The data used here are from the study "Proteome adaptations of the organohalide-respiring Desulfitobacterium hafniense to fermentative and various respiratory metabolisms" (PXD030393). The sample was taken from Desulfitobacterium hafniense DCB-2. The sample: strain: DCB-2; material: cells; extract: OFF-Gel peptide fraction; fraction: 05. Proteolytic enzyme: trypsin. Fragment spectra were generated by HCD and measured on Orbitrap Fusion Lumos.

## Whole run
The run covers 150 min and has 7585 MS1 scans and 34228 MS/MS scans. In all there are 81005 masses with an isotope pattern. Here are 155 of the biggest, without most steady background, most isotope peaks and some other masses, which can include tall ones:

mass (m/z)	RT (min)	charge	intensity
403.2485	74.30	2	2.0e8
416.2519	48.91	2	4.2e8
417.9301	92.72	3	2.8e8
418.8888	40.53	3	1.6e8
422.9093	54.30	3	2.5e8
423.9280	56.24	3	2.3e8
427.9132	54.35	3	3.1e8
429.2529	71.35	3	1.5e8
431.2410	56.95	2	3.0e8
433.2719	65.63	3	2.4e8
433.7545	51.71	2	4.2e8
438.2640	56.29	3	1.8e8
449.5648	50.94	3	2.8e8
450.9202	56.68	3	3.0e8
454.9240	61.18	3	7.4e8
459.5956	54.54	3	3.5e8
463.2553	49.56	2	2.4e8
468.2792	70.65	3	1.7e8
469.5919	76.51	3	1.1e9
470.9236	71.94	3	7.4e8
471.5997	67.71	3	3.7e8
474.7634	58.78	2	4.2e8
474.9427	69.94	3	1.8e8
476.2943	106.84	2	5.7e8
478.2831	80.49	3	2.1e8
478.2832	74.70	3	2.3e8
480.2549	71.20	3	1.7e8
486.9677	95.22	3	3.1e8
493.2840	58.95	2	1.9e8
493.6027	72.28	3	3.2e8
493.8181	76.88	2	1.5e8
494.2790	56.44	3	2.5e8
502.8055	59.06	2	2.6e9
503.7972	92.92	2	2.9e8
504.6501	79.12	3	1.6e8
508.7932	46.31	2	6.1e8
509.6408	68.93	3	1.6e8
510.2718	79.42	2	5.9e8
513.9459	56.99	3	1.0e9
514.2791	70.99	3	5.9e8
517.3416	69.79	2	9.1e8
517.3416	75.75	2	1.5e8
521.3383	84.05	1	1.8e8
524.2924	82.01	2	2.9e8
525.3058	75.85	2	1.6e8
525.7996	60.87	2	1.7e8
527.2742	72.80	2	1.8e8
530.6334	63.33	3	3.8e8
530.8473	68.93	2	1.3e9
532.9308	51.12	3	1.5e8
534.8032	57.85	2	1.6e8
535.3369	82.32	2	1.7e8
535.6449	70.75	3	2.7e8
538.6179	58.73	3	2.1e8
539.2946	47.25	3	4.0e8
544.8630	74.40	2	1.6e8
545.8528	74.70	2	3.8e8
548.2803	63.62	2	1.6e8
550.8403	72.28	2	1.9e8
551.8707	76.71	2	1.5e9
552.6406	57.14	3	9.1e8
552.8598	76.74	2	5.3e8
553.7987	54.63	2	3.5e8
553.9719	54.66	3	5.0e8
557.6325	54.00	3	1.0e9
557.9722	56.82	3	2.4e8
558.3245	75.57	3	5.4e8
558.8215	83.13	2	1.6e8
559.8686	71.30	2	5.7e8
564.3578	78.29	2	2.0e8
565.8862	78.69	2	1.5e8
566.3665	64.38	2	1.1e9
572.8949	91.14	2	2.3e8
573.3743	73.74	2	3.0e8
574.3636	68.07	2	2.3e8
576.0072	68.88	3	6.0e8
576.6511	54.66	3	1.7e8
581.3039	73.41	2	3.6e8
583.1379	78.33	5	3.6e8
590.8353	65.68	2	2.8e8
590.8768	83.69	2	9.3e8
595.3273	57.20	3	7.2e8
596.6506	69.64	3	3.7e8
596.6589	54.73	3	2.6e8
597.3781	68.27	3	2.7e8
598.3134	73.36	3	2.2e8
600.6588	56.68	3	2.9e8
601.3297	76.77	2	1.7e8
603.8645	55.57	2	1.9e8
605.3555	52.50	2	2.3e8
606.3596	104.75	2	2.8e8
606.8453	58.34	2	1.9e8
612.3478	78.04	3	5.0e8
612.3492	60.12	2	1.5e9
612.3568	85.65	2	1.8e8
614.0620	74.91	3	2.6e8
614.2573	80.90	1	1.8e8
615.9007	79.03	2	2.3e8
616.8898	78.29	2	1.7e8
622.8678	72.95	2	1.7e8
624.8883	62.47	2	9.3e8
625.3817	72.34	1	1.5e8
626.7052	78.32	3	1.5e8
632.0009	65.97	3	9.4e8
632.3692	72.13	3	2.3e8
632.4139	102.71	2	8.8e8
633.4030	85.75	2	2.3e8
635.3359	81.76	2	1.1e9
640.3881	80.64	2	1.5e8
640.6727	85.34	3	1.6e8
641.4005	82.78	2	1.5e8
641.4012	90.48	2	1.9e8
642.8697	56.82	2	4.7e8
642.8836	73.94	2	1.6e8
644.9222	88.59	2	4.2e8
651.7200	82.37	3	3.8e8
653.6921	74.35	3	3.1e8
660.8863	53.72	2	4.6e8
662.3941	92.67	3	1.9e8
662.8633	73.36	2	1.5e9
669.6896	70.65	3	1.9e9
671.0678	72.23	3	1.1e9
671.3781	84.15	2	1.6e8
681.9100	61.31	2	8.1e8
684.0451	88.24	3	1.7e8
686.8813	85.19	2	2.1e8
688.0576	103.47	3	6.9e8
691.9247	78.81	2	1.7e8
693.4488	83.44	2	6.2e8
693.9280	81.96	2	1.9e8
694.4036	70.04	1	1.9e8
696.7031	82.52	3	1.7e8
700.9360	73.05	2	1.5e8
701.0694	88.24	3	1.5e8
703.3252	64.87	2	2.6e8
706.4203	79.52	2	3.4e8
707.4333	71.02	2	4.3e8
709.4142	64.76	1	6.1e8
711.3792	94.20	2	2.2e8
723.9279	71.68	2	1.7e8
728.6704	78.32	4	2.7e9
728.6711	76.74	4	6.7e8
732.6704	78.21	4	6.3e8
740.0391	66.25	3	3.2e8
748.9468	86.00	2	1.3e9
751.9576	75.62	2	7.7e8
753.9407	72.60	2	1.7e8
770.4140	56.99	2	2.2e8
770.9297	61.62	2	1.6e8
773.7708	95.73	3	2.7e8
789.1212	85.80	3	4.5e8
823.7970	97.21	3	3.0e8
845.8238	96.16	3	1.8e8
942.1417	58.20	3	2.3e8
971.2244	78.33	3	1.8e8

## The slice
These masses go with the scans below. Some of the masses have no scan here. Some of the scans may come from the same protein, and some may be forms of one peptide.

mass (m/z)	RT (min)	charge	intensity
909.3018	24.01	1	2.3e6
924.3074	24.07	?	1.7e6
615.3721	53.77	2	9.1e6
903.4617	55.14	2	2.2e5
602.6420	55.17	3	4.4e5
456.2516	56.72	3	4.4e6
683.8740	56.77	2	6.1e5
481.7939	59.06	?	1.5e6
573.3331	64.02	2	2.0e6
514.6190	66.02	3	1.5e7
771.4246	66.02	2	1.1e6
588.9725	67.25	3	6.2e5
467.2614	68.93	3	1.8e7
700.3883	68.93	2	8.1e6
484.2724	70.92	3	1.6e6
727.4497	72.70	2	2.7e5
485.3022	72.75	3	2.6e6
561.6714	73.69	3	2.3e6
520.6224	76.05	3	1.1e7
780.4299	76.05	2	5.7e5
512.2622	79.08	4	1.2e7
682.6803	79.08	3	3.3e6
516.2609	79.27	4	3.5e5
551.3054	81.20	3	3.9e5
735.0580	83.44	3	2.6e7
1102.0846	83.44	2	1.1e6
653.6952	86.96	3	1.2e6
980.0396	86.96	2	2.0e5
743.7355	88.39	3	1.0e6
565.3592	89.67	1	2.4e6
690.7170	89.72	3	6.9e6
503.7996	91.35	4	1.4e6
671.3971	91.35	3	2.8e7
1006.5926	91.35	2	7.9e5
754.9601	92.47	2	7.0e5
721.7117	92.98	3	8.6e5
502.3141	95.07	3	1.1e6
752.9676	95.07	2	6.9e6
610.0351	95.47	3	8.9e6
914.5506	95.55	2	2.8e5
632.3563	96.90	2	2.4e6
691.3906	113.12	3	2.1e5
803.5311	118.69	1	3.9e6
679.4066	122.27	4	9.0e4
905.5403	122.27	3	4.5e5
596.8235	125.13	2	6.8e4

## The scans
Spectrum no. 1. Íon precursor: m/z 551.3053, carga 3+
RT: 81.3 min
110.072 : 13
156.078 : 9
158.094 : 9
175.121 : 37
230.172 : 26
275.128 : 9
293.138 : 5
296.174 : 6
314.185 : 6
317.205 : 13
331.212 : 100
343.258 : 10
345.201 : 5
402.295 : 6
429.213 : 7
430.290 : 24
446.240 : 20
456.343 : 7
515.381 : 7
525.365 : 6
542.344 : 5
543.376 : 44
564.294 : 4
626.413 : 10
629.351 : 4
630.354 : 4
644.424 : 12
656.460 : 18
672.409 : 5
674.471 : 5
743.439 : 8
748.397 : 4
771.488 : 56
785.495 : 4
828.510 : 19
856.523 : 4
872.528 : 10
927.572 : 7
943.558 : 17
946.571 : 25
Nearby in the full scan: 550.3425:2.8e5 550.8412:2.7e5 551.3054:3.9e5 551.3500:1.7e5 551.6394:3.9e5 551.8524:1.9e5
Proposed peptides:
  (tmt)-IISTLDSEGTIHH (prob. 99%)
From: 2-dehydropantoate 2-reductase (Dhaf_0294, B8G0U3)
What each peak is: 110.072 imm H | 156.078 y_1 | 230.172 whole tag | 275.128 y_2-H2O | 293.138 y_2 | 343.258 b_1 | 456.343 b_2 | 515.381 a_3 | 525.365 b_3-H2O | 543.376 b_3 | 564.294 y_5 | 626.413 b_4-H2O | 644.424 b_4

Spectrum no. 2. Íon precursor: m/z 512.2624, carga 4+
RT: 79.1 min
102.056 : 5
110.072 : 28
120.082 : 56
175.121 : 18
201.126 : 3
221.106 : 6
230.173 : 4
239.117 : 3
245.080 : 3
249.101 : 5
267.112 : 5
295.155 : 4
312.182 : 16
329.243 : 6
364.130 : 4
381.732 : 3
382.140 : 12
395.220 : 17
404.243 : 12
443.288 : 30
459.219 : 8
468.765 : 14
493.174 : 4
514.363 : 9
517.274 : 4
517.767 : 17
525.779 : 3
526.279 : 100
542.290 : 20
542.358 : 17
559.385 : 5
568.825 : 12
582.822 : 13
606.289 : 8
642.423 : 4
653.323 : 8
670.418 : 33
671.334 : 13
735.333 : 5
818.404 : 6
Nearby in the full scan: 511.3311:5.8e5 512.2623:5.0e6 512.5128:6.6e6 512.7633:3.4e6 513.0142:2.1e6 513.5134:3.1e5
Proposed peptides:
  (tmt)-VNVQHEDIFEFM(ox)HR (prob. 99%)
From: UPF0237 protein Dhaf_1126 (Dhaf_1126, B8FZW2)
What each peak is: 102.056 imm E | 110.072 imm H | 120.082 imm F | 175.121 y_1 | 230.173 whole tag | 239.117 int(HE-CO) | 245.080 int(ED) | 249.101 int(HE-H2O) | 267.112 int(HE) | 295.155 y_2-NH3 | 312.182 y_2 | 329.243 b_1 | 364.130 int(HED-H2O) | 382.140 int(HED) | 395.220 y_3-CH4SO | 404.243 b_5^2+ | 443.288 b_2 | 459.219 y_3 | 468.765 b_6^2+ | 514.363 a_3 | 517.274 b_7-H2O^2+ | 517.767 b_7-NH3^2+ | 526.279 b_7^2+ | 542.290 y_4-CH4SO | 542.358 b_3 | 582.822 b_8^2+ | 606.289 y_4 | 642.423 a_4 | 670.418 b_4 | 671.334 y_5-CH4SO | 735.333 y_5 | 818.404 y_6-CH4SO

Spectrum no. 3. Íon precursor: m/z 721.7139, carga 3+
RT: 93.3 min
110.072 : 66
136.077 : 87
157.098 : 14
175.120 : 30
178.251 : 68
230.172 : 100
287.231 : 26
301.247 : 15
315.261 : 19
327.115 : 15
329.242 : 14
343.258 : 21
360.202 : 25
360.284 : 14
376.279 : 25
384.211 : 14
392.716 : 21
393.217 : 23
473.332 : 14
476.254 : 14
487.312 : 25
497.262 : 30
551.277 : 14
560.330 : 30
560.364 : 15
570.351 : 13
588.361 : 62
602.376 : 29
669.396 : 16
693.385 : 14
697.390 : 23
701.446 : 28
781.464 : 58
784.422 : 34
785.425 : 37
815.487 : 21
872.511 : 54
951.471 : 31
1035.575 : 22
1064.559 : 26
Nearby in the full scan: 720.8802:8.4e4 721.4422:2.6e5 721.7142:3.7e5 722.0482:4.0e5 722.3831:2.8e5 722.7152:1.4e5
Proposed peptides:
  (tmt)-SLGTLNGYIEEM(ox)IHGQR (prob. 98%)
From: ABC transporter related (Dhaf_2246, B8FSR6)
What each peak is: 110.072 imm H | 136.077 imm Y | 175.120 y_1 | 230.172 whole tag | 360.202 y_3 | 487.312 b_3 | 497.262 y_4 | 560.364 a_4 | 570.351 b_4-H2O | 588.361 b_4 | 693.385 y_6-CH4SO | 701.446 b_5 | 815.487 b_6 | 872.511 b_7 | 951.471 y_8-CH4SO | 1035.575 b_8 | 1064.559 y_9-CH4SO

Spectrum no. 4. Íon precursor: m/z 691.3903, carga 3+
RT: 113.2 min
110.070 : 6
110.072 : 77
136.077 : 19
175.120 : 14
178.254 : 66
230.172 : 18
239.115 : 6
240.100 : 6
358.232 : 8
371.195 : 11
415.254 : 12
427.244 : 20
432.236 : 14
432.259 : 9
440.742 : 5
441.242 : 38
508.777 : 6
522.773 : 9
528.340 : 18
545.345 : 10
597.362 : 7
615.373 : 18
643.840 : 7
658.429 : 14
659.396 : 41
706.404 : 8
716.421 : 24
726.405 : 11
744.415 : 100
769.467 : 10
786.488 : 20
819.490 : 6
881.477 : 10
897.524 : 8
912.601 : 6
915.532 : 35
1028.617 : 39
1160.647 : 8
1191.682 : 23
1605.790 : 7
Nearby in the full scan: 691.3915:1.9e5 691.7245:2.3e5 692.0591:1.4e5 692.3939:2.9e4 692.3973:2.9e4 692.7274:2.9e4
Proposed peptides:
  (tmt)-QGLSEHYLEQLISGLR (prob. 99%)
From: Transcriptional regulator, BadM/Rrf2 family (Dhaf_3582, B8FQR2)
What each peak is: 110.072 imm H | 136.077 imm Y | 175.120 y_1 | 230.172 whole tag | 358.232 b_1 | 371.195 int(LEQ) | 415.254 b_2 | 432.236 b_6-H2O^2+ | 432.259 y_4 | 441.242 b_6^2+ | 522.773 b_7^2+ | 528.340 b_3 | 545.345 y_5 | 597.362 b_4-H2O | 615.373 b_4 | 643.840 b_9^2+ | 658.429 y_6 | 716.421 a_5 | 726.405 b_5-H2O | 744.415 b_5 | 769.467 y_7-NH3 | 786.488 y_7 | 881.477 b_6 | 897.524 y_8-H2O | 915.532 y_8 | 1028.617 y_9 | 1191.682 y_10

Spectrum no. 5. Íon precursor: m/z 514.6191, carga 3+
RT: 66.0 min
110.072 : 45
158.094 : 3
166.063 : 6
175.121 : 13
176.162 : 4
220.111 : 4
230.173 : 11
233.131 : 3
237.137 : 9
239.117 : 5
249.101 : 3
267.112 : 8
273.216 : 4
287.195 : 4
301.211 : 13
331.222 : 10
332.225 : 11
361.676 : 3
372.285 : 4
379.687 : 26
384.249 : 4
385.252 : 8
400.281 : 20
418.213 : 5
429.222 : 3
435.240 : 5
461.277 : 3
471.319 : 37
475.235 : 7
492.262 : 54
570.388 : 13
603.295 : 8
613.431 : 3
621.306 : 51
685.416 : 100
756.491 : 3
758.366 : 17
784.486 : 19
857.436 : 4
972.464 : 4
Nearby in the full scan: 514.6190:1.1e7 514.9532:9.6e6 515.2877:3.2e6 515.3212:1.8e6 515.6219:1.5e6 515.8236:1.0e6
Proposed peptides:
  (tmt)-AVAVDVHEGPYR (prob. 99%)
From: SAM-dependent methyltransferase (Dhaf_4215, B8FTY0)
What each peak is: 110.072 imm H | 158.094 y_1-NH3 | 175.121 y_1 | 230.173 whole tag | 237.137 int(VH) | 239.117 int(HE-CO) | 249.101 int(HE-H2O) | 267.112 int(HE) | 273.216 a_1 | 301.211 b_1 | 372.285 a_2 | 379.687 y_6^2+ | 400.281 b_2 | 418.213 y_3-NH3 | 429.222 y_7^2+ | 435.240 y_3 | 461.277 b_7^2+ | 471.319 b_3 | 475.235 y_4-NH3 | 492.262 y_4 | 570.388 b_4 | 603.295 y_5-H2O | 621.306 y_5 | 685.416 b_5 | 756.491 a_6 | 758.366 y_6 | 784.486 b_6 | 857.436 y_7 | 972.464 y_8

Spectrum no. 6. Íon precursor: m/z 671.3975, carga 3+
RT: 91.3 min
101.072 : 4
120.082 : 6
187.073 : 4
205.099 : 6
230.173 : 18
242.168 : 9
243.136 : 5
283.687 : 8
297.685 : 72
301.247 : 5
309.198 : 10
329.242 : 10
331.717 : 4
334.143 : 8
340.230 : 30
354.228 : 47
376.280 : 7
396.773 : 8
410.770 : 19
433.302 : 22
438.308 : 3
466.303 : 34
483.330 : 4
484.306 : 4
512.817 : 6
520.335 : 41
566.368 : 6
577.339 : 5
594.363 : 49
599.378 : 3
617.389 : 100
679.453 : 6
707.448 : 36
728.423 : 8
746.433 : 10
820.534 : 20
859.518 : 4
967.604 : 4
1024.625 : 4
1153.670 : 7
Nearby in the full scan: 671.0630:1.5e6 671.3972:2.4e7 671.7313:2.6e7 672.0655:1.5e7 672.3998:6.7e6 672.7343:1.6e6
Proposed peptides:
  (tmt)-VHQIIFGELEPSGK(tmt) (prob. 99%)
From: 2-dehydropantoate 2-reductase (Dhaf_0294, B8G0U3)
What each peak is: 101.072 imm Q | 120.082 imm F | 187.073 int(GE) | 205.099 int(FG) | 230.173 whole tag | 243.136 int(EL) | 297.685 b_3^2+ | 301.247 a_1 | 309.198 y_4^2+ | 329.242 b_1 | 334.143 int(FGE) | 354.228 b_4^2+ | 376.280 y_1 | 410.770 b_5^2+ | 433.302 y_2 | 438.308 a_2 | 466.303 b_2 | 484.306 b_6^2+ | 512.817 b_7^2+ | 520.335 y_3 | 566.368 a_3 | 577.339 b_8^2+ | 594.363 b_3 | 599.378 y_4-H2O | 617.389 y_4 | 679.453 a_4 | 707.448 b_4 | 728.423 y_5-H2O | 746.433 y_5 | 820.534 b_5 | 859.518 y_6 | 967.604 b_6 | 1024.625 b_7 | 1153.670 b_8

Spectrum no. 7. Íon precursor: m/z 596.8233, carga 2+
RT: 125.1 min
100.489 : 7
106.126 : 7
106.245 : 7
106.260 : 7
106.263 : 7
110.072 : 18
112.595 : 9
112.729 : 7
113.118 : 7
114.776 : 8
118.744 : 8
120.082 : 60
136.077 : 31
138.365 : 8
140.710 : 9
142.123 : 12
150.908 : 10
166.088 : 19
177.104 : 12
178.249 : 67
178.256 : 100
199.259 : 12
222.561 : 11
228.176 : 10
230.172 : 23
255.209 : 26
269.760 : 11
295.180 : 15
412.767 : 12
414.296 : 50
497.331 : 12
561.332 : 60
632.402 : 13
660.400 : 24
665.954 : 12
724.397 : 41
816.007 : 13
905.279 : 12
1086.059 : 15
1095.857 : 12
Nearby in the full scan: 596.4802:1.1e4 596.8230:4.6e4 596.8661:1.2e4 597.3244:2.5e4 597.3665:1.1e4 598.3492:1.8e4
Proposed peptides:
  (tmt)-LAM(ox)YVFGF (prob. 95%)
From: Uncharacterized protein (Dhaf_3031, B8FZZ3)
What each peak is: 120.082 imm F | 136.077 imm Y | 166.088 y_1 | 230.172 whole tag | 414.296 b_2 | 497.331 b_3-CH4SO | 561.332 b_3 | 724.397 b_4

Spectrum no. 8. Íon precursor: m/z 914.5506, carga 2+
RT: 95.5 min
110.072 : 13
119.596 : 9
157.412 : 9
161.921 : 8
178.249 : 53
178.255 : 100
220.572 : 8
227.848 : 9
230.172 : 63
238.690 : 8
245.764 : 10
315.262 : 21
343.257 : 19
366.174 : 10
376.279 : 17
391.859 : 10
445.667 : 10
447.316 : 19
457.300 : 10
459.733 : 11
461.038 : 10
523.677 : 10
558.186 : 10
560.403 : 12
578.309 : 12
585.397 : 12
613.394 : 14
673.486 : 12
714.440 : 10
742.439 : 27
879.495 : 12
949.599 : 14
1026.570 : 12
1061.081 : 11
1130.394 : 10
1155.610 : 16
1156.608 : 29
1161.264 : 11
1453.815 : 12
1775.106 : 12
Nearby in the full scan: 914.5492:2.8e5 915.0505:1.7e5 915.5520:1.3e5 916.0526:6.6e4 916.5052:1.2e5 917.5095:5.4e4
Proposed peptides:
  (tmt)-LNGVEHFEILAK(tmt) (prob. 99%)
From: 2-dehydropantoate 2-reductase (Dhaf_0294, B8G0U3)
What each peak is: 110.072 imm H | 230.172 whole tag | 315.262 a_1 | 343.257 b_1 | 376.279 y_1 | 447.316 y_2 | 457.300 b_2 | 560.403 y_3 | 578.309 b_8^2+ | 585.397 a_4 | 613.394 b_4 | 673.486 y_4 | 714.440 a_5 | 742.439 b_5 | 879.495 b_6 | 949.599 y_6 | 1026.570 b_7 | 1155.610 b_8

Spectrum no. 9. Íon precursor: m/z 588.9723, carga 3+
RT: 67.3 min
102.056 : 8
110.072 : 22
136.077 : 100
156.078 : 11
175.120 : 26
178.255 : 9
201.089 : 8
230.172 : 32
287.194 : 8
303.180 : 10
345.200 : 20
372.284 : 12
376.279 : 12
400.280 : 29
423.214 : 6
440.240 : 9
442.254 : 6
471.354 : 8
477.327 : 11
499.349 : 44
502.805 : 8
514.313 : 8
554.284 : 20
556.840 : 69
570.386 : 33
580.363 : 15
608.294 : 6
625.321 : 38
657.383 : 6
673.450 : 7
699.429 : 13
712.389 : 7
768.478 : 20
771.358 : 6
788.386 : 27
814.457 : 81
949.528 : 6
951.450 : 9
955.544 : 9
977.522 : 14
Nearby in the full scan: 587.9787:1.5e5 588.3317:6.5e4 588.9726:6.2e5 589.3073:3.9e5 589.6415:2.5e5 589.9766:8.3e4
Proposed peptides:
  (tmt)-GLVAEDYYANHQR (prob. 99%)
From: GCN5-related N-acetyltransferase (Dhaf_1259, B8G1A1)
What each peak is: 102.056 imm E | 110.072 imm H | 136.077 imm Y | 175.120 y_1 | 201.089 int(AE) | 230.172 whole tag | 287.194 b_1 | 303.180 y_2 | 372.284 a_2 | 400.280 b_2 | 423.214 y_3-NH3 | 440.240 y_3 | 471.354 a_3 | 499.349 b_3 | 554.284 y_4 | 570.386 b_4 | 608.294 y_5-NH3 | 625.321 y_5 | 699.429 b_5 | 771.358 y_6-NH3 | 788.386 y_6 | 814.457 b_6 | 949.528 a_7 | 951.450 y_7 | 977.522 b_7

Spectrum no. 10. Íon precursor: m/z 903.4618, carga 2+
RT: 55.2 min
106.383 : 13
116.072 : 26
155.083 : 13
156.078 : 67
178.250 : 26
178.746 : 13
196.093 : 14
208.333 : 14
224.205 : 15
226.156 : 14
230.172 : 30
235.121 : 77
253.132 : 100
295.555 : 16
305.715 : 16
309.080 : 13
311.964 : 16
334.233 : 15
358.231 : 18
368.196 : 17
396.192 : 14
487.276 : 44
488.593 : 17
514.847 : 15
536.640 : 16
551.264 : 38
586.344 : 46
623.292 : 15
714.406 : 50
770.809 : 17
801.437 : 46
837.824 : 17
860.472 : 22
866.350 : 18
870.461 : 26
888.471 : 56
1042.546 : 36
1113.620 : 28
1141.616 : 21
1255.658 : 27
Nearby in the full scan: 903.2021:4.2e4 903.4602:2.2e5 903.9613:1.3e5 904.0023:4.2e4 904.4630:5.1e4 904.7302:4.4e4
Proposed peptides:
  (tmt)-QEVQSSPGVNPGGSPH (prob. 99%)
From: TPM domain-containing protein (Dhaf_3077, B8G039)
What each peak is: 155.083 int(PG) | 156.078 y_1 | 230.172 whole tag | 235.121 y_2-H2O | 253.132 y_2 | 358.231 b_1 | 368.196 int(PGVN) | 396.192 int(PGGSP) | 487.276 b_2 | 551.264 y_6 | 586.344 b_3 | 714.406 b_4 | 801.437 b_5 | 860.472 a_6 | 870.461 b_6-H2O | 888.471 b_6 | 1042.546 b_8 | 1113.620 a_9 | 1141.616 b_9 | 1255.658 b_10

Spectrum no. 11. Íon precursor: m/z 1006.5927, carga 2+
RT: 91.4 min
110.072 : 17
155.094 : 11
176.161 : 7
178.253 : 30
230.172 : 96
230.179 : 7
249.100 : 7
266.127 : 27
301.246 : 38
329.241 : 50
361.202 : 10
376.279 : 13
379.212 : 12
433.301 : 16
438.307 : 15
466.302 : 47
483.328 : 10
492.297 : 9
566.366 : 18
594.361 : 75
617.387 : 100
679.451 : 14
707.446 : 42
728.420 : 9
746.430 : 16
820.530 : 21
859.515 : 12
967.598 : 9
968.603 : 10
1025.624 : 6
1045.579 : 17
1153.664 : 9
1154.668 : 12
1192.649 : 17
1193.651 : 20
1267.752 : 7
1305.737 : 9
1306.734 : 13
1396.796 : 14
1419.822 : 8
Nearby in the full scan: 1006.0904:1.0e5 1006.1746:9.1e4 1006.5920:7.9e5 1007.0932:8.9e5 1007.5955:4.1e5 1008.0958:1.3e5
The same neutral mass as scan 6, in a different charge state and at about the same time. The peaks in common include scan 6's b_5, b_6, b_8, y_1, y_2, y_4, y_5 and y_6.
Proposed peptides:
  (tmt)-VHQIIFGELEPSGK(tmt) (prob. 99%)
From: 2-dehydropantoate 2-reductase (Dhaf_0294, B8G0U3)
What each peak is: 110.072 imm H | 230.172 whole tag | 266.127 int(HQ) | 301.246 a_1 | 329.241 b_1 | 376.279 y_1 | 379.212 int(HQI) | 433.301 y_2 | 438.307 a_2 | 466.302 b_2 | 492.297 int(HQII) | 566.366 a_3 | 594.361 b_3 | 617.387 y_4 | 679.451 a_4 | 707.446 b_4 | 728.420 y_5-H2O | 746.430 y_5 | 820.530 b_5 | 859.515 y_6 | 967.598 b_6 | 968.603 b_6 M+1 | 1045.579 y_8 | 1153.664 b_8 | 1154.668 b_8 M+1 | 1192.649 y_9 | 1193.651 y_9 M+1 | 1305.737 y_10 | 1306.734 y_10 M+1

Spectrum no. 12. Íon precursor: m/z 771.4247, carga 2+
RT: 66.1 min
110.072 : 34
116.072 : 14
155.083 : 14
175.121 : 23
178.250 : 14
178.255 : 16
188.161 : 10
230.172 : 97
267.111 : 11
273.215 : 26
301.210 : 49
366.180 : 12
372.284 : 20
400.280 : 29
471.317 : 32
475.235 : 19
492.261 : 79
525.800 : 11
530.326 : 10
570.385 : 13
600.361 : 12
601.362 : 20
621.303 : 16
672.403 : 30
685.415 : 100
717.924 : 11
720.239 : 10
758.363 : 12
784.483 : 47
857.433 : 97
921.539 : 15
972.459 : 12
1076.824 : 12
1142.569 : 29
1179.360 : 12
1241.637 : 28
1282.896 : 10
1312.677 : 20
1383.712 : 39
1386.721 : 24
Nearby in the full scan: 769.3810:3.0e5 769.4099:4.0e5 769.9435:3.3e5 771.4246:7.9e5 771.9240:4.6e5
Same neutral mass as scan 5, in a different charge state and at about the same time. The peaks in common include scan 5's b_5, b_6, y_1, y_4, y_5, y_6, y_7 and y_8.
Proposed peptides:
  (tmt)-AVAVDVHEGPYR (prob. 99%)
From: SAM-dependent methyltransferase (Dhaf_4215, B8FTY0)
What each peak is: 110.072 imm H | 155.083 int(GP) | 175.121 y_1 | 230.172 whole tag | 267.111 int(HE) | 273.215 a_1 | 301.210 b_1 | 366.180 int(VHE) | 372.284 a_2 | 400.280 b_2 | 471.317 b_3 | 475.235 y_4-NH3 | 492.261 y_4 | 525.800 b_8^2+ | 570.385 b_4 | 621.303 y_5 | 685.415 b_5 | 758.363 y_6 | 784.483 b_6 | 857.433 y_7 | 921.539 b_7 | 972.459 y_8 | 1142.569 y_10 | 1241.637 y_11

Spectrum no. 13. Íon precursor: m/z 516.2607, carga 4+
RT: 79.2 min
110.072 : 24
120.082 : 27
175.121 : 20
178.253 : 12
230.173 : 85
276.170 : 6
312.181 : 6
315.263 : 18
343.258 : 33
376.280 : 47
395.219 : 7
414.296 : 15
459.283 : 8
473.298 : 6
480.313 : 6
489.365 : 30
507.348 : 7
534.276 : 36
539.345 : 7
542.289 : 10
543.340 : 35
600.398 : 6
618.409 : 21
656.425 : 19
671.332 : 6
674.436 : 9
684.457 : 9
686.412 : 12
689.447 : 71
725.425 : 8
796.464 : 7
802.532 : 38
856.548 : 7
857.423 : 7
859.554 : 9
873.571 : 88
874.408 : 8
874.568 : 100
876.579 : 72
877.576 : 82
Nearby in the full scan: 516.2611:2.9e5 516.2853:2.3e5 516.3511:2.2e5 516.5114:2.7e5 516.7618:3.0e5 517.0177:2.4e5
Proposed peptides: no confident match

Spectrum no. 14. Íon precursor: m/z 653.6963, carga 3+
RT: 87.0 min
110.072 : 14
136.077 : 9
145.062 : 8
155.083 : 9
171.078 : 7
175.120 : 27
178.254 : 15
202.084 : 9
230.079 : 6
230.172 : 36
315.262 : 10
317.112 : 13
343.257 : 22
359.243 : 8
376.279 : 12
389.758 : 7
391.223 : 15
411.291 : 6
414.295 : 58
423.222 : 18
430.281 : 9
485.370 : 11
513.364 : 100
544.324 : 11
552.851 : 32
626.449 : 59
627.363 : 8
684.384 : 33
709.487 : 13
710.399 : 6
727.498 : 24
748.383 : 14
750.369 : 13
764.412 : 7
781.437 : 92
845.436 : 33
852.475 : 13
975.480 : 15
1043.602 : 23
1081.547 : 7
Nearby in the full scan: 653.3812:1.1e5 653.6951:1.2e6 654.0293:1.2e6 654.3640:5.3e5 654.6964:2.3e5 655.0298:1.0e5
Proposed peptides:
  (tmt)-IAVLTSGGDAPGM(ox)NAAIR (prob. 99%)
From: ATP-dependent 6-phosphofructokinase (pfkA, B8FYU5)
What each peak is: 145.062 int(SG) | 155.083 int(PG) | 175.120 y_1 | 202.084 int(SGG) | 230.079 int(GGD) | 230.172 whole tag | 315.262 a_1 | 317.112 int(SGGD) | 343.257 b_1 | 359.243 y_3 | 391.223 y_8-CH4SO^2+ | 414.295 b_2 | 423.222 y_8^2+ | 430.281 y_4 | 485.370 a_3 | 513.364 b_3 | 544.324 y_5 | 626.449 b_4 | 627.363 y_6-CH4SO | 684.384 y_7-CH4SO | 709.487 b_5-H2O | 727.498 b_5 | 748.383 y_7 | 781.437 y_8-CH4SO | 845.436 y_8 | 852.475 y_9-CH4SO | 1043.602 b_9 | 1081.547 y_12-CH4SO

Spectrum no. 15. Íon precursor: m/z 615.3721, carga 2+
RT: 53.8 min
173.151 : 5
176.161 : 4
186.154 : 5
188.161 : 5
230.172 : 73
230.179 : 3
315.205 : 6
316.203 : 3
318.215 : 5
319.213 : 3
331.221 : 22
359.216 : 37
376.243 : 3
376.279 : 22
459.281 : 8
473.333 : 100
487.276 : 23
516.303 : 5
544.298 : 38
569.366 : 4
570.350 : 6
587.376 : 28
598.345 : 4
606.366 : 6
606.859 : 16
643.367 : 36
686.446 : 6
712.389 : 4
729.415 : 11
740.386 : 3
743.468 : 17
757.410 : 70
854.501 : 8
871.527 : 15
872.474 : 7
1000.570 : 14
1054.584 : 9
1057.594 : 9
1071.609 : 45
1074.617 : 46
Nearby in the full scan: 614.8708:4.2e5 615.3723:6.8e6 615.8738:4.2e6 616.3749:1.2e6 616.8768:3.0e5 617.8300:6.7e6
Proposed peptides:
  (tmt)-EQGVNPK(tmt) (prob. 99%)
From: Bifunctional protein FolD 2 (folD2, Q24UZ7)
What each peak is: 230.172 whole tag | 331.221 a_1 | 359.216 b_1 | 376.279 y_1 | 459.281 a_2 | 473.333 y_2 | 487.276 b_2 | 516.303 a_3 | 544.298 b_3 | 569.366 y_3-H2O | 570.350 y_3-NH3 | 587.376 y_3 | 606.366 precursor-H2O^2+ | 606.859 precursor-NH3^2+ | 643.367 b_4 | 686.446 y_4 | 729.415 a_5 | 740.386 b_5-NH3 | 743.468 y_5 | 757.410 b_5 | 854.501 y_6-NH3 | 871.527 y_6

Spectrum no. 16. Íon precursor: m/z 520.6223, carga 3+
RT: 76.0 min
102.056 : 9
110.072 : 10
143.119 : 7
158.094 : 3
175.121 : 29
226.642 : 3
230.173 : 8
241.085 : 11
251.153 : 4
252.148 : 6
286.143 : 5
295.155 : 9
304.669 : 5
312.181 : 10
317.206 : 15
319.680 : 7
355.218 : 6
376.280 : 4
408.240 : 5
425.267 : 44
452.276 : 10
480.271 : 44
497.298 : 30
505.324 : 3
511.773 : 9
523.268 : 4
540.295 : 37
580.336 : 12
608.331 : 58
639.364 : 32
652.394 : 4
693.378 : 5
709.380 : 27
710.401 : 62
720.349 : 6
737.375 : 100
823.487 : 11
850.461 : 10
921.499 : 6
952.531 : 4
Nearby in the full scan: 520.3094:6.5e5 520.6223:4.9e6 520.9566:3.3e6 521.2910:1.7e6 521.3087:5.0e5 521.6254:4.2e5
Proposed peptides:
  (tmt)-SYQEIAVDLHR (prob. 99%)
From: RNA polymerase, sigma-24 subunit, ECF subfamily (Dhaf_0402, B8G1U6)
What each peak is: 102.056 imm E | 110.072 imm H | 158.094 y_1-NH3 | 175.121 y_1 | 230.173 whole tag | 251.153 int(LH) | 286.143 int(AVD) | 295.155 y_2-NH3 | 312.181 y_2 | 317.206 b_1 | 408.240 y_3-NH3 | 425.267 y_3 | 452.276 a_2 | 480.271 b_2 | 523.268 y_4-NH3 | 540.295 y_4 | 580.336 a_3 | 608.331 b_3 | 639.364 y_5 | 693.378 b_10^2+ | 709.380 a_4 | 710.401 y_6 | 720.349 b_4-NH3 | 737.375 b_4 | 823.487 y_7 | 850.461 b_5 | 921.499 b_6 | 952.531 y_8

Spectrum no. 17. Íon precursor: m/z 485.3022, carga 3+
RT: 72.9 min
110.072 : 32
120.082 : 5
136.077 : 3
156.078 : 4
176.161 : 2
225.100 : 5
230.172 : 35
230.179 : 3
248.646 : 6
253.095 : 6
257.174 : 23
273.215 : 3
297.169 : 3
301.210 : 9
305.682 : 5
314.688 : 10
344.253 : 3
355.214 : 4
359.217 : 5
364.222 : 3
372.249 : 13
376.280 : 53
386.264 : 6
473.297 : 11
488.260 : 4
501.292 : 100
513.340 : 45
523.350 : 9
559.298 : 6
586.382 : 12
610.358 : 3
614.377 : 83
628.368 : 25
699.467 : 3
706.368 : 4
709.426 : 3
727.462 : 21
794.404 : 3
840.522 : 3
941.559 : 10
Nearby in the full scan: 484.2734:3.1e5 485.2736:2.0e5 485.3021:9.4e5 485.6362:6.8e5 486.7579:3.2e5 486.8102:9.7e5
Proposed peptides:
  (tmt)-AAQ(deam)IIVDHK(tmt) (prob. 99%)
From: Dinitrogenase iron-molybdenum cofactor biosynthesis protein (Dhaf_1982, B8FRA7)
What each peak is: 110.072 imm H | 225.100 int(DH-CO) | 230.172 whole tag | 253.095 int(DH) | 257.174 y_2^2+ | 273.215 a_1 | 301.210 b_1 | 305.682 y_3-H2O^2+ | 314.688 y_3^2+ | 344.253 a_2 | 355.214 y_4-H2O^2+ | 364.222 y_4^2+ | 372.249 b_2 | 376.280 y_1 | 473.297 a_3 | 501.292 b_3 | 513.340 y_2 | 586.382 a_4 | 610.358 y_3-H2O | 614.377 b_4 | 628.368 y_3 | 699.467 a_5 | 709.426 y_4-H2O | 727.462 b_5 | 840.522 y_5 | 941.559 b_7

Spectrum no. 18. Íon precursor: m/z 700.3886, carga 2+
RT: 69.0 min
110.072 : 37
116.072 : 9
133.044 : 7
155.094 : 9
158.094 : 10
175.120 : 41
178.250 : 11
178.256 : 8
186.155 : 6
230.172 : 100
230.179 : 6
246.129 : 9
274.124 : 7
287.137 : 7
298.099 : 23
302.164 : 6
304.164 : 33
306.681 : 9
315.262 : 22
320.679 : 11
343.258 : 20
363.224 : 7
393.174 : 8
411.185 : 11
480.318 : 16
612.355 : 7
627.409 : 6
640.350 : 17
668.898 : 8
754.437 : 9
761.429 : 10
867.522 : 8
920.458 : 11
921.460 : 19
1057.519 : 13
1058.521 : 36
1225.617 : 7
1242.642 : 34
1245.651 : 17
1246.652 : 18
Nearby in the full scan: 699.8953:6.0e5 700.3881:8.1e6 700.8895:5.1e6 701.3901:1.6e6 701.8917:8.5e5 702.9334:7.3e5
Proposed peptides:
  (tmt)-IHC(cam)ILTEER (prob. 99%)
From: GTPase Era (era, B8FUL0)
What each peak is: 110.072 imm H | 133.044 imm C(cam) | 158.094 y_1-NH3 | 175.120 y_1 | 230.172 whole tag | 287.137 y_2-NH3 | 304.164 y_2 | 315.262 a_1 | 343.258 b_1 | 411.185 int(HC(cam)I) | 480.318 b_2 | 612.355 a_3 | 640.350 b_3 | 920.458 y_7 | 1057.519 y_8

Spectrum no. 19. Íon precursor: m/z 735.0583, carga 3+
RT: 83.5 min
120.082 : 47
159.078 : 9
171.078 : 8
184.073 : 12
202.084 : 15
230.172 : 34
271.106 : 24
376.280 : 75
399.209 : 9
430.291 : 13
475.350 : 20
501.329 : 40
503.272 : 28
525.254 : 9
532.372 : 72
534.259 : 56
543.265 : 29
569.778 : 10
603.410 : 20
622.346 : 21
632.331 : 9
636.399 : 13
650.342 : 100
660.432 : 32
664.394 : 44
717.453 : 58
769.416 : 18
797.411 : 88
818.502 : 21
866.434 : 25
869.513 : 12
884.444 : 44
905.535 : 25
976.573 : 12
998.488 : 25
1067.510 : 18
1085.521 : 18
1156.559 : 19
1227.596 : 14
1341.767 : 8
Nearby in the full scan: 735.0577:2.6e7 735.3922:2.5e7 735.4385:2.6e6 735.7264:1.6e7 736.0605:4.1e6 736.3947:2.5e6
Proposed peptides:
  (tmt)-EGSFFSNSAAASTGGAGVK(tmt) (prob. 99%)
From: Dinitrogenase iron-molybdenum cofactor biosynthesis protein (Dhaf_1982, B8FRA7)
What each peak is: 120.082 imm F | 159.078 int(SA) | 184.073 int(SN-H2O) | 202.084 int(SN) | 230.172 whole tag | 376.280 y_1 | 475.350 y_2 | 503.272 b_3 | 532.372 y_3 | 603.410 y_4 | 622.346 a_4 | 632.331 b_4-H2O | 650.342 b_4 | 660.432 y_5 | 717.453 y_6 | 769.416 a_5 | 797.411 b_5 | 818.502 y_7 | 866.434 b_6-H2O | 884.444 b_6 | 905.535 y_8 | 976.573 y_9 | 998.488 b_7 | 1067.510 b_8-H2O | 1085.521 b_8 | 1156.559 b_9 | 1227.596 b_10

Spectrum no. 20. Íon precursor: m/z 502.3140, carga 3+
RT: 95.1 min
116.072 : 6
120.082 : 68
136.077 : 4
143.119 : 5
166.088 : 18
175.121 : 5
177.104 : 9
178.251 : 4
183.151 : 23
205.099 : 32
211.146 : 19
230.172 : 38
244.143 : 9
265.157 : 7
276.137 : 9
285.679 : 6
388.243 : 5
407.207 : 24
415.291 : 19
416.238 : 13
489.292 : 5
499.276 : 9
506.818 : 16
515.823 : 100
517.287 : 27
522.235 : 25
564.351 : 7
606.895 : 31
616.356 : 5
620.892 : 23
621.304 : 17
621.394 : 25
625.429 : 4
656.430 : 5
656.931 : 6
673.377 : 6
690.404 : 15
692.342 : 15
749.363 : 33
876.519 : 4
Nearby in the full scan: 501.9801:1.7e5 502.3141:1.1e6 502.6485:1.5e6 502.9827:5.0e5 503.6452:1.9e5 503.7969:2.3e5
Proposed peptides:
  (tmt)-GETVGK(tmt)PLVF (prob. 99%)
From: Bifunctional protein FolD 2 (folD2, Q24UZ7)
What each peak is: 120.082 imm F | 166.088 y_1 | 183.151 int(PL-CO) | 211.146 int(PL) | 230.172 whole tag | 265.157 y_2 | 388.243 a_2 | 415.291 int(GK(tmt)) | 416.238 b_2 | 489.292 a_3 | 499.276 b_3-H2O | 506.818 b_6-H2O^2+ | 515.823 b_6^2+ | 517.287 b_3 | 564.351 b_7^2+ | 616.356 b_4 | 620.892 b_8^2+ | 621.394 b_8^2+ M+1 | 625.429 int(GK(tmt)PL) | 673.377 b_5

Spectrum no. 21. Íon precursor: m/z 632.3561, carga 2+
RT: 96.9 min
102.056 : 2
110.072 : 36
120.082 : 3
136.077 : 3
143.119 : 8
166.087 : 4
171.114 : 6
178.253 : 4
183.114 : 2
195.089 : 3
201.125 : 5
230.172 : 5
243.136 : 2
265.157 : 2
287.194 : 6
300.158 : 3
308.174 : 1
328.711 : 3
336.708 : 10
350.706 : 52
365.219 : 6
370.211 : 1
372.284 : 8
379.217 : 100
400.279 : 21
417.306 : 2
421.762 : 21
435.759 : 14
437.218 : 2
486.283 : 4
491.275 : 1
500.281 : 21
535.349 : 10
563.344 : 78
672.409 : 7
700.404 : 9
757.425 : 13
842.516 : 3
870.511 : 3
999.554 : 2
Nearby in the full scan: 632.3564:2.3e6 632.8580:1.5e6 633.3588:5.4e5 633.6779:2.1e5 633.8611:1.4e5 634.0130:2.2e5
Proposed peptides:
  (tmt)-GIYHGLEVF (prob. 99%)
From: ATP-dependent 6-phosphofructokinase (pfkA, B8FYU5)
What each peak is: 102.056 imm E | 110.072 imm H | 120.082 imm F | 136.077 imm Y | 143.119 int(GL-CO) | 166.087 y_1 | 171.114 int(GL) | 195.089 int(HG) | 230.172 whole tag | 243.136 int(LE) | 265.157 y_2 | 287.194 b_1 | 300.158 int(GLE) | 308.174 int(HGL) | 350.706 b_4^2+ | 370.211 b_5-H2O^2+ | 372.284 a_2 | 379.217 b_5^2+ | 400.279 b_2 | 435.759 b_6^2+ | 437.218 int(HGLE) | 491.275 b_7-H2O^2+ | 500.281 b_7^2+ | 535.349 a_3 | 563.344 b_3 | 672.409 a_4 | 700.404 b_4 | 757.425 b_5 | 842.516 a_6 | 870.511 b_6 | 999.554 b_7

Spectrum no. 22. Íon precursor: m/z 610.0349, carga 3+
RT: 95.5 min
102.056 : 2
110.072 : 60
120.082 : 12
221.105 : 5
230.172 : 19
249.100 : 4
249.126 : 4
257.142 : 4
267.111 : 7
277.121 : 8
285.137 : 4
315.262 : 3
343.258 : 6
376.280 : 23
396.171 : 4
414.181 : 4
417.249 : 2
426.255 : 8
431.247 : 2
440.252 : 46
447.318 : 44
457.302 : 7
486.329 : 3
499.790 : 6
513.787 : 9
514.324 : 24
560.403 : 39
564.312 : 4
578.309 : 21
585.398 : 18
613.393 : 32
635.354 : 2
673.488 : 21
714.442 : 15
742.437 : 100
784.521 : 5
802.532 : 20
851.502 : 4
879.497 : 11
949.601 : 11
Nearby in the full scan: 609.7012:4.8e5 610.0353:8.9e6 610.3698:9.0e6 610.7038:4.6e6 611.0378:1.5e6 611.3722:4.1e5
Same neutral mass as scan 8, in a different charge state and at about the same time. Recurring here: that scan's b_5, b_6, b_8^2+, y_1, y_2, y_3, y_4 and y_6.
Proposed peptides:
  (tmt)-LNGVEHFEILAK(tmt) (prob. 99%)
From: 2-dehydropantoate 2-reductase (Dhaf_0294, B8G0U3)
What each peak is: 102.056 imm E | 110.072 imm H | 120.082 imm F | 230.172 whole tag | 249.100 int(EH-H2O) | 249.126 int(FE-CO) | 257.142 int(HF-CO) | 267.111 int(EH) | 277.121 int(FE) | 285.137 int(HF) | 315.262 a_1 | 343.258 b_1 | 376.280 y_1 | 396.171 int(EHF-H2O) | 414.181 int(EHF) | 431.247 b_6-H2O^2+ | 440.252 b_6^2+ | 447.318 y_2 | 457.302 b_2 | 486.329 a_3 | 513.787 b_7^2+ | 514.324 b_3 | 560.403 y_3 | 578.309 b_8^2+ | 585.398 a_4 | 613.393 b_4 | 673.488 y_4 | 714.442 a_5 | 742.437 b_5 | 784.521 y_5-H2O | 802.532 y_5 | 851.502 a_6 | 879.497 b_6 | 949.601 y_6

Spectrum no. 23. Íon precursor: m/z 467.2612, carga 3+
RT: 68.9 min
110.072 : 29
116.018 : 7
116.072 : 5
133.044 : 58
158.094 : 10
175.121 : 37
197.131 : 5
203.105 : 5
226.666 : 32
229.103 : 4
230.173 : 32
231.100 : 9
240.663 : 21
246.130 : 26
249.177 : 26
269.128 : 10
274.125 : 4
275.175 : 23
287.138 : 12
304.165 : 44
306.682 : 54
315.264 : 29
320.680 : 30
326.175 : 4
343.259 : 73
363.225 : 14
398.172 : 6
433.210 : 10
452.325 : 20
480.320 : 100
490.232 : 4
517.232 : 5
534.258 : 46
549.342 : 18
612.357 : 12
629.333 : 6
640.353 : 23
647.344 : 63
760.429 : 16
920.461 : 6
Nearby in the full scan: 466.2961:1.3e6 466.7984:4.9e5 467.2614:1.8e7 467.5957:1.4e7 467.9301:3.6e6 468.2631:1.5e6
Same neutral mass as scan 18, in a different charge state and at about the same time. The peaks in common include scan 18's b_1, b_2, b_3, y_1, y_2 and y_7.
Proposed peptides:
  (tmt)-IHC(cam)ILTEER (prob. 99%)
From: GTPase Era (era, B8FUL0)
What each peak is: 110.072 imm H | 133.044 imm C(cam) | 158.094 y_1-NH3 | 175.121 y_1 | 203.105 int(TE-CO) | 230.173 whole tag | 231.100 int(TE) | 240.663 b_2^2+ | 246.130 int(C(cam)I-CO) | 274.125 int(C(cam)I) | 287.138 y_2-NH3 | 304.165 y_2 | 315.264 a_1 | 320.680 b_3^2+ | 343.259 b_1 | 433.210 y_3 | 452.325 a_2 | 480.320 b_2 | 517.232 y_4-NH3 | 534.258 y_4 | 612.357 a_3 | 629.333 y_5-H2O | 640.353 b_3 | 647.344 y_5 | 760.429 y_6 | 920.461 y_7

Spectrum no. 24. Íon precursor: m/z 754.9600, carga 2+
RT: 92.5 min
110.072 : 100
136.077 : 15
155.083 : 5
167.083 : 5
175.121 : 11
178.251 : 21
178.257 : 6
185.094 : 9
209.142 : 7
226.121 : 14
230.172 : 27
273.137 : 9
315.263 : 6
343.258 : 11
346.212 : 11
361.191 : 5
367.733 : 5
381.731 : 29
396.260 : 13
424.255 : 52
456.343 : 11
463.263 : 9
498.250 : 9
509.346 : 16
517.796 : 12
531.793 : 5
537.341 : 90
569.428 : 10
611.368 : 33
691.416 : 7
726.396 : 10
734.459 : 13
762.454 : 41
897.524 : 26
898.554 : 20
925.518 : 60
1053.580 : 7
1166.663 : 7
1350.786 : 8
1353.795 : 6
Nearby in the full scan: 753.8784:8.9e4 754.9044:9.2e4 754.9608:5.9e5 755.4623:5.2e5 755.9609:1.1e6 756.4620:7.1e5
Proposed peptides:
  (tmt)-LLLVDDHSVLR (prob. 99%)
From: Stage 0 sporulation protein A homolog (Dhaf_1230, B8G172)
What each peak is: 110.072 imm H | 175.121 y_1 | 230.172 whole tag | 315.263 a_1 | 343.258 b_1 | 456.343 b_2 | 569.428 b_3 | 611.368 y_5 | 726.396 y_6 | 898.554 b_6 | 1053.580 y_9 | 1166.663 y_10

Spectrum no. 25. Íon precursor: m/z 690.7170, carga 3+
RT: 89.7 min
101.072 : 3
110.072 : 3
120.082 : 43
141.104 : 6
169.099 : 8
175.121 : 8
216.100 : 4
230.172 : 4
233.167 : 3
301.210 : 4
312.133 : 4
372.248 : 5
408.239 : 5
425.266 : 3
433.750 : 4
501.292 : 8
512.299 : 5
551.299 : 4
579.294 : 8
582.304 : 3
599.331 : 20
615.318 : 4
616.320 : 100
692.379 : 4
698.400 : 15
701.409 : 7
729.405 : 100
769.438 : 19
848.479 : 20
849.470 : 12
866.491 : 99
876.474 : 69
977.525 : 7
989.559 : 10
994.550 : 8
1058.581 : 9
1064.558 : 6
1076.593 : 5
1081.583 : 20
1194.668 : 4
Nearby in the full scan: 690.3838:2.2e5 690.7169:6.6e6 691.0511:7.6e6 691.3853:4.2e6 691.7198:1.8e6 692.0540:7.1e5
Proposed peptides:
  (tmt)-AAEDLFLSQPAVSSHIR (prob. 99%)
From: Transcriptional regulator, LysR family (Dhaf_1148, B8G0Z2)
What each peak is: 101.072 imm Q | 110.072 imm H | 120.082 imm F | 141.104 int(PA-CO) | 169.099 int(PA) | 175.121 y_1 | 216.100 int(SQ) | 230.172 whole tag | 301.210 b_1 | 312.133 int(SSH) | 372.248 b_2 | 408.239 y_3-NH3 | 425.266 y_3 | 433.750 y_8^2+ | 501.292 b_3 | 512.299 y_4 | 579.294 int(PAVSSH) | 582.304 y_5-NH3 | 599.331 y_5 | 616.320 b_4 | 698.400 y_6 | 701.409 a_5 | 729.405 b_5 | 769.438 y_7 | 848.479 y_8-H2O | 849.470 y_8-NH3 | 866.491 y_8 | 876.474 b_6 | 977.525 y_9-NH3 | 989.559 b_7 | 994.550 y_9 | 1058.581 b_8-H2O | 1064.558 y_10-NH3 | 1076.593 b_8 | 1081.583 y_10 | 1194.668 y_11

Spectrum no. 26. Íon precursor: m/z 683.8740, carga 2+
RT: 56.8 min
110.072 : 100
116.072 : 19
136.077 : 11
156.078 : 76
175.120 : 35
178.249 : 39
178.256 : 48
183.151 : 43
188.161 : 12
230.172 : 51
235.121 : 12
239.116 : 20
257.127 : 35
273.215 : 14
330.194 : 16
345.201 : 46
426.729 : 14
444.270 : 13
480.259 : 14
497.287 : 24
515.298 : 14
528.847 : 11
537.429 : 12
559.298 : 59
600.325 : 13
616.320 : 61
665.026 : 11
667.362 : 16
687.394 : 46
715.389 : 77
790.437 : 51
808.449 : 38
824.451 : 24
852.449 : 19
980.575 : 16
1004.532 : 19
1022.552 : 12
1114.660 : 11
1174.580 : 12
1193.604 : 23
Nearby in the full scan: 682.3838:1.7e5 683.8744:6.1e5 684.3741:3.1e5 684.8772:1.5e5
Proposed peptides:
  (tmt)-DVDGVHP(ox)INR (prob. 70%)
From: Bifunctional protein FolD 2 (folD2, Q24UZ7), if the peptide is right
What each peak is: 110.072 imm H | 175.120 y_1 | 230.172 whole tag | 345.201 b_1 | 426.729 b_6^2+ | 444.270 b_2 | 497.287 y_4-H2O | 515.298 y_4 | 559.298 b_3 | 616.320 b_4 | 687.394 a_5 | 715.389 b_5 | 808.449 y_7 | 824.451 a_6 | 852.449 b_6 | 1004.532 y_9-H2O | 1022.552 y_9

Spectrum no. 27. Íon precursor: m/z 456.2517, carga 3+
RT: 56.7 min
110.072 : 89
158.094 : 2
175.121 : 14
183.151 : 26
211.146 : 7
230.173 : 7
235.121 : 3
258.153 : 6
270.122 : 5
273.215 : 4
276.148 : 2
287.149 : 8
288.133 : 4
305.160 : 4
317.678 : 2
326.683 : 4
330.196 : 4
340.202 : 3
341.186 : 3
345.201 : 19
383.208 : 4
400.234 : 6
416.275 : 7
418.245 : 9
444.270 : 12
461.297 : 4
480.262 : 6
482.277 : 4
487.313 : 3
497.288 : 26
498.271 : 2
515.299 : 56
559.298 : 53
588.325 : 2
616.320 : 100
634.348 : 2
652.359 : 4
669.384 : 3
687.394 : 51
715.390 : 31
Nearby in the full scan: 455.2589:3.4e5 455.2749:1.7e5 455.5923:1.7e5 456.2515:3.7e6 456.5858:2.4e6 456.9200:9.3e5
Proposed peptides: no confident match

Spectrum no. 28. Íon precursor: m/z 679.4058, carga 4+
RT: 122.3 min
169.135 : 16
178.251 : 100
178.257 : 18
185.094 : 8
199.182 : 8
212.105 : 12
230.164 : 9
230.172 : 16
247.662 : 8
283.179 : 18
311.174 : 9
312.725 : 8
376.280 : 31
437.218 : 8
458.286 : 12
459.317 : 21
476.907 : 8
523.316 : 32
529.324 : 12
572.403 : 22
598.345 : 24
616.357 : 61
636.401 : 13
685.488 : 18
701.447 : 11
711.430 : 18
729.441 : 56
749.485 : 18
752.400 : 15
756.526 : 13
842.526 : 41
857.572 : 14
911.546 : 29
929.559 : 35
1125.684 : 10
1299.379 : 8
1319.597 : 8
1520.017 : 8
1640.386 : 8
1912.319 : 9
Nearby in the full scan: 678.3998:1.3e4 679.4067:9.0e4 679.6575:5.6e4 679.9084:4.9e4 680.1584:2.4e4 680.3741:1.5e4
Proposed peptides:
  (tmt)-EVASLISPVPGGVGSLTTALIM(ox)K(tmt) (prob. 99%)
From: Bifunctional protein FolD 2 (folD2, Q24UZ7)
What each peak is: 185.094 int(SP) | 212.105 int(PGG) | 230.172 whole tag | 311.174 int(VPGG) | 376.280 y_1 | 458.286 b_2 | 459.317 y_2-CH4SO | 523.316 y_2 | 529.324 b_3 | 572.403 y_3-CH4SO | 598.345 b_4-H2O | 616.357 b_4 | 636.401 y_3 | 685.488 y_4-CH4SO | 701.447 a_5 | 711.430 b_5-H2O | 729.441 b_5 | 749.485 y_4 | 756.526 y_5-CH4SO | 842.526 b_6 | 857.572 y_6-CH4SO | 911.546 b_7-H2O | 929.559 b_7 | 1125.684 b_9

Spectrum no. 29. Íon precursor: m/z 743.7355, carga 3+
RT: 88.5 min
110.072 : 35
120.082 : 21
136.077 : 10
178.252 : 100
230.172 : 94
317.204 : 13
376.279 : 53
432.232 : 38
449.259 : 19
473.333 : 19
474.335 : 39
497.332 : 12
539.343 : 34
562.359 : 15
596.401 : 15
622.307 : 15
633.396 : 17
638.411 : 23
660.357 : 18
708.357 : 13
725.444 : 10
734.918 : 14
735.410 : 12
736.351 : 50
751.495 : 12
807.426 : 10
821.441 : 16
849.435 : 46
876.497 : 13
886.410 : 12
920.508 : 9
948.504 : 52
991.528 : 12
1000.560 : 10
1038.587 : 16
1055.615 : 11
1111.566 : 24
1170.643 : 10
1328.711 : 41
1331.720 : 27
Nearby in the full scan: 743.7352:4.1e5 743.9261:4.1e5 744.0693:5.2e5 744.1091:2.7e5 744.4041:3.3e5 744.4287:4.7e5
Proposed peptides:
  (tmt)-GPIVETSSHTDGWAWK(tmt) (prob. 99%)
From: ABC transporter related (Dhaf_2246, B8FSR6)
What each peak is: 110.072 imm H | 230.172 whole tag | 317.204 y_3^2+ | 376.279 y_1 | 497.332 b_3 | 562.359 y_2 | 596.401 b_4 | 633.396 y_3 | 725.444 b_5 | 876.497 y_5 | 991.528 y_6 | 1000.560 b_8

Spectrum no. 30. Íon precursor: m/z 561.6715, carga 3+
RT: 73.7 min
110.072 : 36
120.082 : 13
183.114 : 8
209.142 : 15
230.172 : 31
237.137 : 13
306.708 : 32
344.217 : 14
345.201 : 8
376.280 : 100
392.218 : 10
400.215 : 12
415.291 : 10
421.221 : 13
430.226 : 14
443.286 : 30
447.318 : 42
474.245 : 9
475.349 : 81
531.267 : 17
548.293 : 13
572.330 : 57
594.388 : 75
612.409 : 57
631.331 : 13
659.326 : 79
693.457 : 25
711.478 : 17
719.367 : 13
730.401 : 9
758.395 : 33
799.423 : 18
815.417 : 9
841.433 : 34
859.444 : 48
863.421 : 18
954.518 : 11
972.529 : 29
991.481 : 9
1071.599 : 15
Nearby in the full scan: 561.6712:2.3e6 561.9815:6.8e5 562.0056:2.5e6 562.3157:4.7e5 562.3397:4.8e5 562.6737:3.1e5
Proposed peptides:
  (tmt)-DEGQVTLVHVK(tmt) (prob. 99%)
From: ABC transporter related (Dhaf_2246, B8FSR6)
What each peak is: 110.072 imm H | 209.142 int(VH-CO) | 230.172 whole tag | 237.137 int(VH) | 306.708 y_3^2+ | 345.201 b_1 | 376.280 y_1 | 474.245 b_2 | 475.349 y_2 | 531.267 b_3 | 612.409 y_3 | 631.331 a_4 | 659.326 b_4 | 711.478 y_4 | 730.401 a_5 | 758.395 b_5 | 841.433 b_6-H2O | 859.444 b_6 | 954.518 b_7-H2O | 972.529 b_7 | 1071.599 b_8

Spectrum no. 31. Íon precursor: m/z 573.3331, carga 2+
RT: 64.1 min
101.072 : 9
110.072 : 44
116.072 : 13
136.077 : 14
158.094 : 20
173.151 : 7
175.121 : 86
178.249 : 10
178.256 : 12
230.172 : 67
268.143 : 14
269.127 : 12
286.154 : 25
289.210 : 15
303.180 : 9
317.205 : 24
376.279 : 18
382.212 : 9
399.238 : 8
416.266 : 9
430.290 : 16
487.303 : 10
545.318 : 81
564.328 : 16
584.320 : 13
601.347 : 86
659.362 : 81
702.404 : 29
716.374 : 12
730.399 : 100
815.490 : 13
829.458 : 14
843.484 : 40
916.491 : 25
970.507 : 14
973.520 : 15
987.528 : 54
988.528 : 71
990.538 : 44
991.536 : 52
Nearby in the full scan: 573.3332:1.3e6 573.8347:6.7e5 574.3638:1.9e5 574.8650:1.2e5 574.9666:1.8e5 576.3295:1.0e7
Proposed peptides:
  (tmt)-SIDNALQR (prob. 99%)
From: RNA polymerase, sigma-24 subunit, ECF subfamily (Dhaf_0402, B8G1U6)
What each peak is: 101.072 imm Q | 158.094 y_1-NH3 | 175.121 y_1 | 230.172 whole tag | 286.154 y_2-NH3 | 289.210 a_1 | 303.180 y_2 | 317.205 b_1 | 399.238 y_3-NH3 | 416.266 y_3 | 430.290 b_2 | 487.303 y_4 | 545.318 b_3 | 564.328 precursor-H2O^2+ | 584.320 y_5-NH3 | 601.347 y_5 | 659.362 b_4 | 702.404 a_5 | 716.374 y_6 | 730.399 b_5 | 815.490 a_6 | 829.458 y_7 | 843.484 b_6

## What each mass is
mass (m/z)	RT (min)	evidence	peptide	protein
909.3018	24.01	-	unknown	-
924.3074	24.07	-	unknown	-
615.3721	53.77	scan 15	(tmt)-EQGVNPK(tmt)	folD2
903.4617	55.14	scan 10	(tmt)-QEVQSSPGVNPGGSPH	TPM domain-containing protein (B8G039)
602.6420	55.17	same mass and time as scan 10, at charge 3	(tmt)-QEVQSSPGVNPGGSPH	TPM domain-containing protein (B8G039)
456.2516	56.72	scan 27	unknown	-
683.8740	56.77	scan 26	(tmt)-DVDGVHP(ox)INR (uncertain)	folD2, if the peptide is right
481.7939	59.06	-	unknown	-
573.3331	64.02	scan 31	(tmt)-SIDNALQR	RNA polymerase, sigma-24 subunit, ECF subfamily (B8G1U6)
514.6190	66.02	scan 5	(tmt)-AVAVDVHEGPYR	SAM-dependent methyltransferase (B8FTY0)
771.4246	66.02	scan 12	(tmt)-AVAVDVHEGPYR	SAM-dependent methyltransferase (B8FTY0)
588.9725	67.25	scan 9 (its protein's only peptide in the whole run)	(tmt)-GLVAEDYYANHQR	GCN5-related N-acetyltransferase (B8G1A1) (rests on one peptide)
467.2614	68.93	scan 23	(tmt)-IHC(cam)ILTEER	era
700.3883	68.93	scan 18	(tmt)-IHC(cam)ILTEER	era
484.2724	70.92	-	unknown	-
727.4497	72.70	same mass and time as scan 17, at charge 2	(tmt)-AAQ(deam)IIVDHK(tmt)	Dinitrogenase iron-molybdenum cofactor biosynthesis protein (B8FRA7)
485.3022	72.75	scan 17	(tmt)-AAQ(deam)IIVDHK(tmt)	Dinitrogenase iron-molybdenum cofactor biosynthesis protein (B8FRA7)
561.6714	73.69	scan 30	(tmt)-DEGQVTLVHVK(tmt)	ABC transporter related (B8FSR6)
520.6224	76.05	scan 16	(tmt)-SYQEIAVDLHR	RNA polymerase, sigma-24 subunit, ECF subfamily (B8G1U6)
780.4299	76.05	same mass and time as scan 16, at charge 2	(tmt)-SYQEIAVDLHR	RNA polymerase, sigma-24 subunit, ECF subfamily (B8G1U6)
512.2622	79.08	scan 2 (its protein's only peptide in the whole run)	(tmt)-VNVQHEDIFEFM(ox)HR	UPF0237 protein Dhaf_1126 (B8FZW2) (rests on one peptide)
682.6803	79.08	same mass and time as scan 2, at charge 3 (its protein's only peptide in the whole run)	(tmt)-VNVQHEDIFEFM(ox)HR	UPF0237 protein Dhaf_1126 (B8FZW2) (rests on one peptide)
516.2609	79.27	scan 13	unknown	-
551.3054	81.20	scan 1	(tmt)-IISTLDSEGTIHH	2-dehydropantoate 2-reductase (B8G0U3)
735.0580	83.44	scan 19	(tmt)-EGSFFSNSAAASTGGAGVK(tmt)	Dinitrogenase iron-molybdenum cofactor biosynthesis protein (B8FRA7)
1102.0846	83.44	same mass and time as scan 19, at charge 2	(tmt)-EGSFFSNSAAASTGGAGVK(tmt)	Dinitrogenase iron-molybdenum cofactor biosynthesis protein (B8FRA7)
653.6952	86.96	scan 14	(tmt)-IAVLTSGGDAPGM(ox)NAAIR	pfkA
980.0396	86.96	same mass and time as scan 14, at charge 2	(tmt)-IAVLTSGGDAPGM(ox)NAAIR	pfkA
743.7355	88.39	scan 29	(tmt)-GPIVETSSHTDGWAWK(tmt)	ABC transporter related (B8FSR6)
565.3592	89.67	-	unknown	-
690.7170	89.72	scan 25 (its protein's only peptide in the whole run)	(tmt)-AAEDLFLSQPAVSSHIR	Transcriptional regulator, LysR family (B8G0Z2) (rests on one peptide)
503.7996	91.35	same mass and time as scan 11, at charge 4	(tmt)-VHQIIFGELEPSGK(tmt)	2-dehydropantoate 2-reductase (B8G0U3)
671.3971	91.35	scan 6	(tmt)-VHQIIFGELEPSGK(tmt)	2-dehydropantoate 2-reductase (B8G0U3)
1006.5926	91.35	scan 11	(tmt)-VHQIIFGELEPSGK(tmt)	2-dehydropantoate 2-reductase (B8G0U3)
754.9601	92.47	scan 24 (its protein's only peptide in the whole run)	(tmt)-LLLVDDHSVLR	Stage 0 sporulation protein A homolog (B8G172) (rests on one peptide)
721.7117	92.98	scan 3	(tmt)-SLGTLNGYIEEM(ox)IHGQR	ABC transporter related (B8FSR6)
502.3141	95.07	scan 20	(tmt)-GETVGK(tmt)PLVF	folD2
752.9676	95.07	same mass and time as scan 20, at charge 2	(tmt)-GETVGK(tmt)PLVF	folD2
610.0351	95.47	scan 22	(tmt)-LNGVEHFEILAK(tmt)	2-dehydropantoate 2-reductase (B8G0U3)
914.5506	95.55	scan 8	(tmt)-LNGVEHFEILAK(tmt)	2-dehydropantoate 2-reductase (B8G0U3)
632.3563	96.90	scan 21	(tmt)-GIYHGLEVF	pfkA
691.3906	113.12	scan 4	(tmt)-QGLSEHYLEQLISGLR	Transcriptional regulator, BadM/Rrf2 family (B8FQR2)
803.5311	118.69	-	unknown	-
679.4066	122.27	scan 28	(tmt)-EVASLISPVPGGVGSLTTALIM(ox)K(tmt)	folD2
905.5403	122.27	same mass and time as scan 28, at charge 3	(tmt)-EVASLISPVPGGVGSLTTALIM(ox)K(tmt)	folD2
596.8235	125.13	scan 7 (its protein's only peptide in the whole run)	(tmt)-LAM(ox)YVFGF	Uncharacterized protein (B8FZZ3) (rests on one peptide)

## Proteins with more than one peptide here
- Scans 1, 6, 8, 11 and 22: 3 peptides of 2-dehydropantoate 2-reductase (Dhaf_0294, B8G0U3). These scans cover residues 102-113, 127-139 and 143-156 of its 307 residues.
- Scans 3, 29 and 30: 3 peptides of ABC transporter related (Dhaf_2246, B8FSR6). These scans cover residues 225-241, 365-375 and 379-394 of its 650 residues.
- Scans 14 and 21: 2 peptides of ATP-dependent 6-phosphofructokinase (pfkA, B8FYU5). These scans cover residues 8-25 and 31-39 of its 323 residues.
- Scans 15, 20 and 28: 3 peptides of Bifunctional protein FolD 2 (folD2, Q24UZ7). These scans cover residues 27-33, 166-175 and 248-270 of its 284 residues. Scan 26 may belong here too.
- Scans 16 and 31: 2 peptides of RNA polymerase, sigma-24 subunit, ECF subfamily (Dhaf_0402, B8G1U6). These scans cover residues 182-192 and 196-203 of its 217 residues.
- Scans 17 and 19: 2 peptides of Dinitrogenase iron-molybdenum cofactor biosynthesis protein (Dhaf_1982, B8FRA7). These scans cover residues 35-62 of its 122 residues.